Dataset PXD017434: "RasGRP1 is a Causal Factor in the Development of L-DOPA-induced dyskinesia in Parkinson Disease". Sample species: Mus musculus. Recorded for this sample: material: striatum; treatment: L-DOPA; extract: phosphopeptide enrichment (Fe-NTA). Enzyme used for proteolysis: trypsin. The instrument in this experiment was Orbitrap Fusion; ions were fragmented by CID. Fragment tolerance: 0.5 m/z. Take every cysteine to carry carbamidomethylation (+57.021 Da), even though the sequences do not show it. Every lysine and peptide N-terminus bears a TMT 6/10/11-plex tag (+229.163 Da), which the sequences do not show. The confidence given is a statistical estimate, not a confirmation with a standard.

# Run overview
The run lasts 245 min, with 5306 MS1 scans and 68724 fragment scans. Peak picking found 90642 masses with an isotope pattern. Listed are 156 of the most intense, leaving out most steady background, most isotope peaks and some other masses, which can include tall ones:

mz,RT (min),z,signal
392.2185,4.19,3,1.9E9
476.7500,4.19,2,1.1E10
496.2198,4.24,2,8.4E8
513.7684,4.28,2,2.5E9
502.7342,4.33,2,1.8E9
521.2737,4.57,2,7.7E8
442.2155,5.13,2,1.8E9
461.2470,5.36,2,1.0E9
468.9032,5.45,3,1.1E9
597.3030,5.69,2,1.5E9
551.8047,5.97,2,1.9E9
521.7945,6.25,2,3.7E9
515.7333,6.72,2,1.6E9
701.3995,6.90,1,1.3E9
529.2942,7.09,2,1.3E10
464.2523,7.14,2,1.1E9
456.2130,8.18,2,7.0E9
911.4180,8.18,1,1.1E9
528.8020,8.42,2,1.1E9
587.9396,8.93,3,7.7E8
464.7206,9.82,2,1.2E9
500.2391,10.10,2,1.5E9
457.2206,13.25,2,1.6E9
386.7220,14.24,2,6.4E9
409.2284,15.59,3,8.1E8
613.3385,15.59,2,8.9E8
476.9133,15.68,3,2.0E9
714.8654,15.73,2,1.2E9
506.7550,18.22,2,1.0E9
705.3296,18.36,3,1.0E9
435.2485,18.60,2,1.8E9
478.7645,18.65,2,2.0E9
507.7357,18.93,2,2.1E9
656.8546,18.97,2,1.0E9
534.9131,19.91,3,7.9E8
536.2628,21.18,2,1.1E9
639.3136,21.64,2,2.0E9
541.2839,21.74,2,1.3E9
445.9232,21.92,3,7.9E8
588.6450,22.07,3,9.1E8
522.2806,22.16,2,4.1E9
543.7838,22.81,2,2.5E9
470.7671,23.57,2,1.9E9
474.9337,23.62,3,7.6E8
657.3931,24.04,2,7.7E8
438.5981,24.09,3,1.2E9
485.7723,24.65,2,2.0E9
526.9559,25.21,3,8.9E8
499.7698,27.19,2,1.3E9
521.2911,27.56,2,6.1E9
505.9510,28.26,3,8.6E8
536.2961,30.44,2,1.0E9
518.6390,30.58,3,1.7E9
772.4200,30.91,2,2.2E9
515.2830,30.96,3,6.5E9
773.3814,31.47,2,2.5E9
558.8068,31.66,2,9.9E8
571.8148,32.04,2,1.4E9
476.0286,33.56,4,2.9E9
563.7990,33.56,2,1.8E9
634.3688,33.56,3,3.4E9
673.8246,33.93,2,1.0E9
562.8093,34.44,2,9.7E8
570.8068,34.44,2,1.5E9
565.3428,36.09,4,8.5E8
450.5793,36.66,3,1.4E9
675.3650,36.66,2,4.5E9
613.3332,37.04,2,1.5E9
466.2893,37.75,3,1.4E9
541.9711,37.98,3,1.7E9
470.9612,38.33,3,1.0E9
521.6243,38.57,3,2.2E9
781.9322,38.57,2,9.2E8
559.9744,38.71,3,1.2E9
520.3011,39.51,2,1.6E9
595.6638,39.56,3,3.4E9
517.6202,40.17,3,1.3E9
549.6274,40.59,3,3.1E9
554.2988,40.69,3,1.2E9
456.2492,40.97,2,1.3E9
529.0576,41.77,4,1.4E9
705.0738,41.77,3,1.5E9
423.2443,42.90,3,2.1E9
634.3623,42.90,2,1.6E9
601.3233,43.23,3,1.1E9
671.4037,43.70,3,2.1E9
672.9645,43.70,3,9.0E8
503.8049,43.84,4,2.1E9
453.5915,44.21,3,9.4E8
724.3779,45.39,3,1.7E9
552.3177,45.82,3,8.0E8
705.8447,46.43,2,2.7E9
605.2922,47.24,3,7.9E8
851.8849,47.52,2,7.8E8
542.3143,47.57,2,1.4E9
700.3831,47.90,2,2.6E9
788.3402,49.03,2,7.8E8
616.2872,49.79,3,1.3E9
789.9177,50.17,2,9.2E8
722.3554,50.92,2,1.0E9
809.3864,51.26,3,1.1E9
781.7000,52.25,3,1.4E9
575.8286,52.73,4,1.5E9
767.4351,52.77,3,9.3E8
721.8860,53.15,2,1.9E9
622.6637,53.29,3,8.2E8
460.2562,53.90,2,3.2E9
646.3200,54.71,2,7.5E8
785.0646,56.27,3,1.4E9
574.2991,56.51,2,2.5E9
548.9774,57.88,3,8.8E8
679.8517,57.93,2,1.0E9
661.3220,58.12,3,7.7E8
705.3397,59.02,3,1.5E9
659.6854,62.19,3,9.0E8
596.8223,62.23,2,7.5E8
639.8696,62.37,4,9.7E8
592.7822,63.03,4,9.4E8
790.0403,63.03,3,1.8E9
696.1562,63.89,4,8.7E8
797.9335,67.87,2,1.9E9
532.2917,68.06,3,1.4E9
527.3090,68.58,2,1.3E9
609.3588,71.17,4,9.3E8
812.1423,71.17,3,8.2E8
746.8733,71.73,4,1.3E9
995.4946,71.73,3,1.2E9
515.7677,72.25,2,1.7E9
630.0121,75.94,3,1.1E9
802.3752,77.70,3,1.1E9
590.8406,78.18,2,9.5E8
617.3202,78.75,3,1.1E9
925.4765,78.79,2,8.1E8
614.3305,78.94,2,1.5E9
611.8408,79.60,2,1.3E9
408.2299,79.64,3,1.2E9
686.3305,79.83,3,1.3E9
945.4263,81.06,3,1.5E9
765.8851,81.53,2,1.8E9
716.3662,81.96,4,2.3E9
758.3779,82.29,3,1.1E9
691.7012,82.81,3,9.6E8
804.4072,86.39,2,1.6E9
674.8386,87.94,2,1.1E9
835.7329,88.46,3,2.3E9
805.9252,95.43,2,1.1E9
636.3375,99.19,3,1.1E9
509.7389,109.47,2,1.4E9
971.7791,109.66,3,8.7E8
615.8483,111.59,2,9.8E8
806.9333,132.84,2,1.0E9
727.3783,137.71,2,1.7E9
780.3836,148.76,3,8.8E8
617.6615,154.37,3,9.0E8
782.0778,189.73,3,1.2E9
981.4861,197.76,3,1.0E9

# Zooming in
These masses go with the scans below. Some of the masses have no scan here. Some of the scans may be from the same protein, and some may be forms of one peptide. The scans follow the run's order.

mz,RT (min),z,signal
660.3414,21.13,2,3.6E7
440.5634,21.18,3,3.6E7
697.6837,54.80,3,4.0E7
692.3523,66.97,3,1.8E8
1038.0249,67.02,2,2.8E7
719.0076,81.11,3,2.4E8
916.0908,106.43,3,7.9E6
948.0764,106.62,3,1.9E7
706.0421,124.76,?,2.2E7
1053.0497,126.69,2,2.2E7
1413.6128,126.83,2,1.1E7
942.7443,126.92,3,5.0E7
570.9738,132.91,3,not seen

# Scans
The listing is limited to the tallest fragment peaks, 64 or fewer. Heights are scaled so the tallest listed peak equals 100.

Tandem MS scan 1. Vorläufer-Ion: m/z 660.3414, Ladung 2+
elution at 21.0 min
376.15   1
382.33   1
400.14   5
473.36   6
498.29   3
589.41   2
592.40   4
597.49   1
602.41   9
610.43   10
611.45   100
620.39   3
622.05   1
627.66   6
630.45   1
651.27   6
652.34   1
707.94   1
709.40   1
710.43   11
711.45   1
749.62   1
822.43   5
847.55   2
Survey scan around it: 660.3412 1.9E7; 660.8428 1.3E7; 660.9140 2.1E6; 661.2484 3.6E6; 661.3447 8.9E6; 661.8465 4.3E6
Likeliest peptide: TS[Phospho]PDHPK
Assignment confidence: 0.90
Other candidates: T[Phospho]SPDHPK 0.10
Same sequence; the site is what is uncertain.
Source protein: FHF complex subunit HOOK interacting protein 2A (Fhip2a, Q8CDM8)
Ion assignments, assuming the first:
  400.14 b2-H3PO4
  473.36 y2
  498.29 b2
  592.40 y3-H2O
  610.43 y3
  611.45 p-H3PO4++
  710.43 b4
  711.45 b4 isotope
  822.43 y5
  847.55 b5

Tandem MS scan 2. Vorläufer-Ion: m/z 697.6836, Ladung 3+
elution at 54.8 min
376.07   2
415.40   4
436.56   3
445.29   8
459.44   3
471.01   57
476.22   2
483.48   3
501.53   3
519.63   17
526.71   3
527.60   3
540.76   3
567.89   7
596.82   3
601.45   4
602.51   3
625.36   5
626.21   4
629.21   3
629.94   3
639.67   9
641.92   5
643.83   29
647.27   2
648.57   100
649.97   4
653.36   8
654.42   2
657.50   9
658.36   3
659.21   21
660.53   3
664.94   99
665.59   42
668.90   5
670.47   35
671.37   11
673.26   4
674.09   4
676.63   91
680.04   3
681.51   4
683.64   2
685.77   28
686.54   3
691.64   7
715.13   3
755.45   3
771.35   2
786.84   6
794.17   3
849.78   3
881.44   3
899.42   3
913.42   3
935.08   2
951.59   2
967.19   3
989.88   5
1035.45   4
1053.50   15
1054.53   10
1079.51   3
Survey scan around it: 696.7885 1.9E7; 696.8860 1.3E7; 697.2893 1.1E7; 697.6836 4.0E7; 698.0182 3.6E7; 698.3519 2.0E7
Likeliest peptide: TSTPVRS[Phospho]PGGSTMM[Oxidation]K
Assignment confidence: 0.45
Other candidates: TSTPVRS[Phospho]PGGSTM[Oxidation]MK 0.45
Same sequence; the site is what is uncertain.
Source protein: Paralemmin-1 (Palm, Q9Z0P4)
Ion assignments, assuming the first:
  471.01 b7-H3PO4++
  519.63 b8-H3PO4++ or b7++
  639.67 y10-H3PO4++
  664.94 p-H3PO4+++
  670.47 b12-H3PO4++
  755.45 y4
  899.42 y6
  1053.50 y8
  1054.53 y8 isotope

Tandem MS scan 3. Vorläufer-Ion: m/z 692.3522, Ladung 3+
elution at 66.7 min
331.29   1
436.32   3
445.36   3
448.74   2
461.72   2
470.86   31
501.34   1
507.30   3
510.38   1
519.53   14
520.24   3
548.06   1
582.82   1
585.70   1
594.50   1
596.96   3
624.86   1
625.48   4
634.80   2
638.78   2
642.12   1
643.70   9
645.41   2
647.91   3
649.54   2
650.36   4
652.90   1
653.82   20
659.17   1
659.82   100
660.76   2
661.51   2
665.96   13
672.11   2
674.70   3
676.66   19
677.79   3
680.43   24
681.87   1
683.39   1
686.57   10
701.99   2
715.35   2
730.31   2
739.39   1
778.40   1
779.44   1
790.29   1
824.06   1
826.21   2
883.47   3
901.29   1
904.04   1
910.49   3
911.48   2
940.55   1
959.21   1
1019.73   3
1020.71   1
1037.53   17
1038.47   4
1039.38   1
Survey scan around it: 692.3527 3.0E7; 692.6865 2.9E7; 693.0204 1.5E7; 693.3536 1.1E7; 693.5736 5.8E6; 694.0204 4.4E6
Likeliest peptide: TSTPVRS[Phospho]PGGSTMMK
Assignment confidence: 0.95
Source protein: Paralemmin-1 (Palm, Q9Z0P4)
Ion assignments:
  436.32 b6++
  470.86 y7++ or b7-H3PO4++
  507.30 y2
  596.96 b9++
  625.48 b10++
  659.82 p-H3PO4+++
  686.57 p-H2O+++
  883.47 y6
  1037.53 y8

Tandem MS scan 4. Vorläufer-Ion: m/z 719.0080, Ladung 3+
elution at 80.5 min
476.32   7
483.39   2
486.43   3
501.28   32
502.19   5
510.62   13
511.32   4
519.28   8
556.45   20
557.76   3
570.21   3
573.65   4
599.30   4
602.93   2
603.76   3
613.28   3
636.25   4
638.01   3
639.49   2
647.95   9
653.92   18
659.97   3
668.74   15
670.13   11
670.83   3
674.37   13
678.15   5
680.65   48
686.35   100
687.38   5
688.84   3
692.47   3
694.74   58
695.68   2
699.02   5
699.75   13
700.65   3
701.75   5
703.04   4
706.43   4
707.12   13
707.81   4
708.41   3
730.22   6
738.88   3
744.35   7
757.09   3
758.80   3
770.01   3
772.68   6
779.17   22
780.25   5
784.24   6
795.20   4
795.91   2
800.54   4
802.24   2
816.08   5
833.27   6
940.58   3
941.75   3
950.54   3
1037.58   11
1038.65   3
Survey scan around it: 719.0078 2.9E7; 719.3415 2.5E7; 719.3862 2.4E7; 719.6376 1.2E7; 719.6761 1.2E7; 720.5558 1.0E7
Likeliest peptide: TS[Phospho]TPVRS[Phospho]PGGSTMMK
Assignment confidence: 0.30
Other candidates: TST[Phospho]PVRS[Phospho]PGGSTMMK 0.30; T[Phospho]STPVRS[Phospho]PGGSTMMK 0.15
Same sequence; the site is what is uncertain.
Source protein: Paralemmin-1 (Palm, Q9Z0P4), if the peptide is right
Ion assignments, assuming the first:
  501.28 b3-H3PO4
  502.19 b3-H3PO4 isotope
  659.97 b11-H3PO4++
  680.65 y10++
  686.35 p-H3PO4+++
  699.75 b11-H2O++
  779.17 y12++
  940.58 y7
  941.75 y7 isotope
  1037.58 y8
  1038.65 y8 isotope

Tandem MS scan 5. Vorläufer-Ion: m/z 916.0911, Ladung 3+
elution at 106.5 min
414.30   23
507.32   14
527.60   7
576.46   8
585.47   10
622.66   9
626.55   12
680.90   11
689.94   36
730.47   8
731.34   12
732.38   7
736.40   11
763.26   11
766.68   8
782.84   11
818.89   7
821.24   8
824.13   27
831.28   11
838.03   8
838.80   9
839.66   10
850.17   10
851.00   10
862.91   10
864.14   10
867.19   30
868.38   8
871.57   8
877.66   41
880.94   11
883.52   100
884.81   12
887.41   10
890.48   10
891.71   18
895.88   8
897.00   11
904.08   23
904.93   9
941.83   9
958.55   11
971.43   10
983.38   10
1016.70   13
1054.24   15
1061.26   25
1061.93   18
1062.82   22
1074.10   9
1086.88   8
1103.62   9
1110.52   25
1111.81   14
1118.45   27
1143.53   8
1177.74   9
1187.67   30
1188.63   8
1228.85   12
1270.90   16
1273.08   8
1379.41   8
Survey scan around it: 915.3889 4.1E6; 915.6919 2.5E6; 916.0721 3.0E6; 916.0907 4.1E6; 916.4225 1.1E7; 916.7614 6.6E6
Likeliest peptide: EENQTGPTTT[Phospho]PSDTQDLDMK
Assignment confidence: 0.75
Source protein: Paralemmin-1 (Palm, Q9Z0P4), if the peptide is right
Ion assignments:
  507.32 y2
  689.94 y10++
  730.47 b4
  731.34 y11-H3PO4++
  831.28 b5 or y12++
  871.57 b6-NH3
  883.52 p-H3PO4+++
  884.81 b14++
  958.55 y15++
  1187.67 b9
  1188.63 b9 isotope

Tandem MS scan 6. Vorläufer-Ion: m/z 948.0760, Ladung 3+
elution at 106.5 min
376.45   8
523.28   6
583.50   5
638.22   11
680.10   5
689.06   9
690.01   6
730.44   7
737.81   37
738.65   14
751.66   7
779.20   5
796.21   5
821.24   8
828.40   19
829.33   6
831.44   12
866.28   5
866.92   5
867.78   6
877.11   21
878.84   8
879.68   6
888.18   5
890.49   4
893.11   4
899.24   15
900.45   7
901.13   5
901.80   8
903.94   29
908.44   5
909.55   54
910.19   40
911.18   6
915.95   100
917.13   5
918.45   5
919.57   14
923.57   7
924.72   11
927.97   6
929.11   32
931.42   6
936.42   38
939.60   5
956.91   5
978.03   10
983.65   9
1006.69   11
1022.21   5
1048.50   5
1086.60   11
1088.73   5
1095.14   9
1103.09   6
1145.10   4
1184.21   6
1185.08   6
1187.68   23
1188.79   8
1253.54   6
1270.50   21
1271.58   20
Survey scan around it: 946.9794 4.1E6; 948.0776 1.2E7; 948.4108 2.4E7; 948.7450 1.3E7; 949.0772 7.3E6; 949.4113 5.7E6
Likeliest peptide: EENQTGPTTT[Phospho]PS[Phospho]DTQDLDM[Oxidation]K
Assignment confidence: 0.55
Other candidates: EENQTGPTTT[Phospho]PSDT[Phospho]QDLDM[Oxidation]K 0.30; EENQTGPTTTPS[Phospho]DT[Phospho]QDLDM[Oxidation]K 0.15
Same sequence; the site is what is uncertain.
Source protein: Paralemmin-1 (Palm, Q9Z0P4)
Ion assignments, assuming the first:
  523.28 y2
  638.22 y3
  689.06 y10-H3PO4++
  730.44 b4
  737.81 y10++
  828.40 y11++
  831.44 b5
  878.84 y12++
  924.72 b14++
  929.11 y14-H3PO4++ or y13++
  978.03 y14++
  1006.69 y15++
  1086.60 b8
  1103.09 b17++
  1187.68 b9
  1188.79 b9 isotope
  1270.50 b10-H3PO4
  1271.58 b10-H3PO4 isotope

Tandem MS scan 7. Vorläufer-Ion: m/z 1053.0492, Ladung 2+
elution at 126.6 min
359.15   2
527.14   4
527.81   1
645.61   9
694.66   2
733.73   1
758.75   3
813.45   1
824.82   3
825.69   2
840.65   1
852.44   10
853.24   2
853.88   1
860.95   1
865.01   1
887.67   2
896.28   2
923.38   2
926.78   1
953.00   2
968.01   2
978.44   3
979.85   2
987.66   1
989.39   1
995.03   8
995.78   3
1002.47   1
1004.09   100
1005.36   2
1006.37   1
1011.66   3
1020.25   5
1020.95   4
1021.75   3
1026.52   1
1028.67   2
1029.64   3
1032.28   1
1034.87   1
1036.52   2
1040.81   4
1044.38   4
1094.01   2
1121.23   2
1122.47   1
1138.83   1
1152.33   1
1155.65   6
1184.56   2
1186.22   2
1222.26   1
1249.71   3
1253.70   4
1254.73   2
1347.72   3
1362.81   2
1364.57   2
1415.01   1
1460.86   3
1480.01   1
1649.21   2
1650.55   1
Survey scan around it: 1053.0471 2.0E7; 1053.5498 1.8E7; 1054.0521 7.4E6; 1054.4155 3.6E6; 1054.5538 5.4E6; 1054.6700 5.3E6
Likeliest peptide: EPAPLN[Deamidated]GS[Phospho]AAELPATK
Assignment confidence: 0.45
Source protein: Paralemmin-1 (Palm, Q9Z0P4), if the peptide is right
Ion assignments:
  359.15 b1
  527.14 b3
  645.61 y4
  758.75 y5
  852.44 b6
  978.44 b8-H3PO4
  1004.09 p-H3PO4++
  1011.66 y8-H2O
  1029.64 y8
  1155.65 y10-H3PO4
  1249.71 b11-H3PO4
  1253.70 y10
  1254.73 y10 isotope
  1347.72 b11
  1362.81 b12-H3PO4
  1460.86 b12
  1649.21 y15-H3PO4

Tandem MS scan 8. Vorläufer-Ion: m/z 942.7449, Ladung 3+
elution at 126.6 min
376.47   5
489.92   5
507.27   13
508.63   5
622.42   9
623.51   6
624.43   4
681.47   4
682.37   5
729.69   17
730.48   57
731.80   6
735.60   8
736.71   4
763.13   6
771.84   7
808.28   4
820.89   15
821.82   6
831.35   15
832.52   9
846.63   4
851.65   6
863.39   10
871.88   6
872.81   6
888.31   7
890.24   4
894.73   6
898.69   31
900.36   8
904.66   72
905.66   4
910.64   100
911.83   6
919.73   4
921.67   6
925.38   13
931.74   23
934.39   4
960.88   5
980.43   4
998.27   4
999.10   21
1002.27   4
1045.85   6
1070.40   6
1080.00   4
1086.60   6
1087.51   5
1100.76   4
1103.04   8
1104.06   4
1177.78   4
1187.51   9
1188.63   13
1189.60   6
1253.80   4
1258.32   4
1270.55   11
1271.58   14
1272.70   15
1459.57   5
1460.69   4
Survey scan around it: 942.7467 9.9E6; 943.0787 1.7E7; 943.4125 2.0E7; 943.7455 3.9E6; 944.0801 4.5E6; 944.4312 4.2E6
Likeliest peptide: EENQTGPTTT[Phospho]PS[Phospho]DTQDLDMK
Assignment confidence: 0.50
Other candidates: EENQTGPTTT[Phospho]PSDT[Phospho]QDLDMK 0.35; EENQTGPTTTPS[Phospho]DT[Phospho]QDLDMK 0.05
Same sequence; the site is what is uncertain.
Source protein: Paralemmin-1 (Palm, Q9Z0P4)
Ion assignments, assuming the first:
  507.27 y2
  622.42 y3
  729.69 y10++
  735.60 y4
  736.71 y4 isotope
  831.35 b5
  832.52 b5 isotope
  888.31 b6
  1086.60 b8
  1087.51 b8 isotope
  1103.04 b17++
  1187.51 b9
  1270.55 b10-H3PO4

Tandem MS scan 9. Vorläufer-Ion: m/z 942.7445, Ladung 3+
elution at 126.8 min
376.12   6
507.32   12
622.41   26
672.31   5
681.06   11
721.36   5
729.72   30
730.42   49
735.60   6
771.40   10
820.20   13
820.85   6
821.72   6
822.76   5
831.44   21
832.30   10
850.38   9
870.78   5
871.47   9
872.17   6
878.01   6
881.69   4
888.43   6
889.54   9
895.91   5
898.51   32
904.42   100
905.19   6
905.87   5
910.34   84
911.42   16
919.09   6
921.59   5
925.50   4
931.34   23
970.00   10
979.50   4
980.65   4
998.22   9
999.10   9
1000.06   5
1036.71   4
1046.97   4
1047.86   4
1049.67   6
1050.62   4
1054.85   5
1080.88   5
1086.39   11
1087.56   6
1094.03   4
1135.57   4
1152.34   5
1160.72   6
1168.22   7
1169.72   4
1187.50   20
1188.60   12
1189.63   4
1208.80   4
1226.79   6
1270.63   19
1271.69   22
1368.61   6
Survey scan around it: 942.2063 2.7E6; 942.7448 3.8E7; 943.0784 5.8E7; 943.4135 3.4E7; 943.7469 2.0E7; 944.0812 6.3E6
Likeliest peptide: EENQTGPTTT[Phospho]PS[Phospho]DTQDLDMK
Assignment confidence: 0.55
Other candidates: EENQTGPTTT[Phospho]PSDT[Phospho]QDLDMK 0.35; EENQTGPTTTPS[Phospho]DT[Phospho]QDLDMK 0.10
Same sequence; the site is what is uncertain.
Source protein: Paralemmin-1 (Palm, Q9Z0P4)
Ion assignments, assuming the first:
  507.32 y2
  622.41 y3
  681.06 y10-H3PO4++
  729.72 y10++
  735.60 y4
  771.40 y11-H3PO4++
  820.20 y11++
  831.44 b5
  832.30 b5 isotope
  850.38 y5
  870.78 y12++
  888.43 b6
  910.34 p-H3PO4+++
  970.00 y14++
  998.22 y15++
  1086.39 b8
  1087.56 b8 isotope
  1187.50 b9
  1188.60 b9 isotope
  1270.63 b10-H3PO4
  1368.61 b10

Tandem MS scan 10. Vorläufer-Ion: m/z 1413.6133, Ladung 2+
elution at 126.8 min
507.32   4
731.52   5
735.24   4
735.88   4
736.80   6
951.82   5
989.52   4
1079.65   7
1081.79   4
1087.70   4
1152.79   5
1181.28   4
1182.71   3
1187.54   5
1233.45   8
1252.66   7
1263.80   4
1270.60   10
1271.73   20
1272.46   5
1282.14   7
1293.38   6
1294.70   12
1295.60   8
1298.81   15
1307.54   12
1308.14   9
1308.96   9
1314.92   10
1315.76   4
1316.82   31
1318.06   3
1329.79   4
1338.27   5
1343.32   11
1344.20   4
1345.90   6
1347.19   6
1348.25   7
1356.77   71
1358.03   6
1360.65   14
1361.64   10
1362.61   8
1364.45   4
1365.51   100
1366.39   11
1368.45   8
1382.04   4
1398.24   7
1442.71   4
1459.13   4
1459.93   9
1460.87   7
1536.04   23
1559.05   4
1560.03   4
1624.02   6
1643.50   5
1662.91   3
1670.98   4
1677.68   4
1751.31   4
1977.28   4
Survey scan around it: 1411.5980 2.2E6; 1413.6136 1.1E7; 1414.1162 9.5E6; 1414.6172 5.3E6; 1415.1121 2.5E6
Likeliest peptide: EENQTGPTTT[Phospho]PS[Phospho]DTQDLDMK
Assignment confidence: 0.60
Other candidates: EENQT[Phospho]GPTTTPS[Phospho]DTQDLDMK 0.15; EENQTGPTTT[Phospho]PSDT[Phospho]QDLDMK 0.05
Same sequence; the site is what is uncertain.
Source protein: Paralemmin-1 (Palm, Q9Z0P4), if the peptide is right
Ion assignments, assuming the first:
  507.32 y2
  1079.65 y7
  1187.54 b9
  1263.80 y9-H3PO4
  1270.60 b10-H3PO4
  1360.65 y10-H3PO4
  1368.45 b10

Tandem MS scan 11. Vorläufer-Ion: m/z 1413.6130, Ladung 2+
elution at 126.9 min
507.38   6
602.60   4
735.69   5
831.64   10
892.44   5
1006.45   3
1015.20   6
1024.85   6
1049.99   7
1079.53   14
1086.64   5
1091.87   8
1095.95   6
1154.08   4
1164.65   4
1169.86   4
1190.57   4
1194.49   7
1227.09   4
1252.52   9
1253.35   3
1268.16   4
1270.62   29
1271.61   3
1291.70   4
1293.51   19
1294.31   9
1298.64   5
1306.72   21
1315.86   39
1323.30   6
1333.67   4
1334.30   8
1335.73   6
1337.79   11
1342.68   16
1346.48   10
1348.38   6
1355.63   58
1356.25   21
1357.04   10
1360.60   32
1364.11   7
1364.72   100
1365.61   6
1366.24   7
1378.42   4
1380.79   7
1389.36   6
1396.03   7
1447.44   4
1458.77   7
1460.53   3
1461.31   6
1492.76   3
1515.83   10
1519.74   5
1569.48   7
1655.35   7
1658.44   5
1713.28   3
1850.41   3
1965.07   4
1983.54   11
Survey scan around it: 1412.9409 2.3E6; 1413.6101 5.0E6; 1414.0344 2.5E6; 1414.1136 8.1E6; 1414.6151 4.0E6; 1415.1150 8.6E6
Likeliest peptide: EENQTGPTTT[Phospho]PS[Phospho]DTQDLDMK
Assignment confidence: 0.55
Other candidates: EENQTGPTT[Phospho]TPS[Phospho]DTQDLDMK 0.20
Same sequence; the site is what is uncertain.
Source protein: Paralemmin-1 (Palm, Q9Z0P4), if the peptide is right
Ion assignments, assuming the first:
  507.38 y2
  831.64 b5
  1079.53 y7
  1086.64 b8
  1194.49 y8
  1270.62 b10-H3PO4
  1271.61 b10-H3PO4 isotope
  1360.60 y10-H3PO4
  1364.72 p-H3PO4++
  1458.77 y10

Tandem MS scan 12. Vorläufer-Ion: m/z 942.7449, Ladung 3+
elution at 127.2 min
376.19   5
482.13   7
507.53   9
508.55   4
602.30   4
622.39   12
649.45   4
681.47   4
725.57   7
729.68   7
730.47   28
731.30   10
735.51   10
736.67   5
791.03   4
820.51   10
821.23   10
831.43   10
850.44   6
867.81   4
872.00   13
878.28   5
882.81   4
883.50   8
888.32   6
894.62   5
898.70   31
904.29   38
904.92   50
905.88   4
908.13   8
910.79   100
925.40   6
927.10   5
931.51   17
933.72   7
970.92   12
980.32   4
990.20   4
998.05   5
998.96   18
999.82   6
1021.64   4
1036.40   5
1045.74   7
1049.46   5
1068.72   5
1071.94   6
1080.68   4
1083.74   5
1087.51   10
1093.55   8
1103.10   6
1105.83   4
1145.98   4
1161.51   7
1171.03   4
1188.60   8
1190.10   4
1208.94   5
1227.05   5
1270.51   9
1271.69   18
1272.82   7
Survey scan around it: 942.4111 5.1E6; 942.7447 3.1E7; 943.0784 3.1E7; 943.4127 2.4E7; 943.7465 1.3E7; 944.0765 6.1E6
Likeliest peptide: EENQTGPTTT[Phospho]PS[Phospho]DTQDLDMK
Assignment confidence: 0.30
Other candidates: EENQTGPTTT[Phospho]PSDT[Phospho]QDLDMK 0.20; EENQTGPTT[Phospho]TPS[Phospho]DTQDLDMK 0.10; EENQTGPTT[Phospho]TPSDT[Phospho]QDLDMK 0.10
Same sequence; the site is what is uncertain.
Source protein: Paralemmin-1 (Palm, Q9Z0P4), if the peptide is right
Ion assignments, assuming the first:
  507.53 y2
  508.55 y2 isotope
  602.30 b3
  622.39 y3
  730.47 b4
  731.30 b4 isotope
  735.51 y4
  736.67 y4 isotope
  820.51 y11++
  831.43 b5
  850.44 y5
  1103.10 b17++

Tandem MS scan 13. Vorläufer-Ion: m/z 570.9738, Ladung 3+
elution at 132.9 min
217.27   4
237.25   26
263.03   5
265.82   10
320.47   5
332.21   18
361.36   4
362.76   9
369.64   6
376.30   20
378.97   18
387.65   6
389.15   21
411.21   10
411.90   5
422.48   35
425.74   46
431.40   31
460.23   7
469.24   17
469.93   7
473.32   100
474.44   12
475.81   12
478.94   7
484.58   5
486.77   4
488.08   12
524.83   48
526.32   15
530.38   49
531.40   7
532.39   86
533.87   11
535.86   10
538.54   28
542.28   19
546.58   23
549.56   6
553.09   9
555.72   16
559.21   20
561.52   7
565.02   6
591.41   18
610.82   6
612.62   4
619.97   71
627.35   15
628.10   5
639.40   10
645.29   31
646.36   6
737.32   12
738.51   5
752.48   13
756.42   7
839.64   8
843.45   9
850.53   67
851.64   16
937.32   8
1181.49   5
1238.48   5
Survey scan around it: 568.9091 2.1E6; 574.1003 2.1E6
Likeliest peptide: GALS[Phospho]VISEDGPK
Assignment confidence: 0.99
Source protein: FHF complex subunit HOOK interacting protein 2A (Fhip2a, Q8CDM8)
Ion assignments:
  237.25 y2++
  265.82 y3++
  376.30 y1
  387.65 y5++
  422.48 y6-H2O++
  425.74 b6++
  431.40 y6++
  460.23 b7-H2O++
  469.24 b7++
  473.32 y2
  474.44 y2 isotope
  478.94 y7-H2O++
  488.08 y7++
  524.83 b8-H2O++
  530.38 y3
  531.40 y3 isotope
  533.87 b8++
  538.54 p-H3PO4+++
  542.28 b9-H3PO4++
  565.02 p-H2O+++
  591.41 b9++
  610.82 b10-H2O++
  619.97 b10++
  627.35 y4-H2O
  639.40 b5-H3PO4
  645.29 y4
  646.36 y4 isotope
  737.32 b5
  738.51 b5 isotope
  752.48 b6-H3PO4
  756.42 y5-H2O
  839.64 b7-H3PO4
  843.45 y6-H2O
  850.53 b6
  851.64 b6 isotope
  1181.49 b9
  1238.48 b10

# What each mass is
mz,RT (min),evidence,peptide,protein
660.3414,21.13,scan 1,TS[Phospho]PDHPK (site uncertain),Fhip2a
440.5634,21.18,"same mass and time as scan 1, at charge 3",TS[Phospho]PDHPK (site uncertain),Fhip2a
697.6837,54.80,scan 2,TSTPVRS[Phospho]PGGSTMM[Oxidation]K (site uncertain),Palm
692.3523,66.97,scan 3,TSTPVRS[Phospho]PGGSTMMK,Palm
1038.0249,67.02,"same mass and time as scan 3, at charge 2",TSTPVRS[Phospho]PGGSTMMK,Palm
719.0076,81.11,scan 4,TS[Phospho]TPVRS[Phospho]PGGSTMMK (only a guess),"Palm, if the peptide is right"
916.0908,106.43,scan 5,EENQTGPTTT[Phospho]PSDTQDLDMK (uncertain),"Palm, if the peptide is right"
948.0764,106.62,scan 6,EENQTGPTTT[Phospho]PS[Phospho]DTQDLDM[Oxidation]K (site uncertain),Palm
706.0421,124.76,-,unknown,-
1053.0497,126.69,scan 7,EPAPLN[Deamidated]GS[Phospho]AAELPATK (only a guess),"Palm, if the peptide is right"
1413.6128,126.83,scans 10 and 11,EENQTGPTTT[Phospho]PS[Phospho]DTQDLDMK (uncertain),"Palm, if the peptide is right"
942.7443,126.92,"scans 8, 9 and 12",EENQTGPTTT[Phospho]PS[Phospho]DTQDLDMK (site uncertain),Palm
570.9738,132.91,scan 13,GALS[Phospho]VISEDGPK,Fhip2a

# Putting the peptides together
- Scans 1 and 13: 2 peptides of FHF complex subunit HOOK interacting protein 2A (Fhip2a, Q8CDM8). These scans cover residues 184-195 and 551-557 of its 764 residues.
- Scans 2, 3, 6, 8 and 9: 2 peptides of Paralemmin-1 (Palm, Q9Z0P4). These scans cover residues 151-165 and 354-373 of its 383 residues. Scans 4, 5, 7, 10, 11 and 12 may belong here too.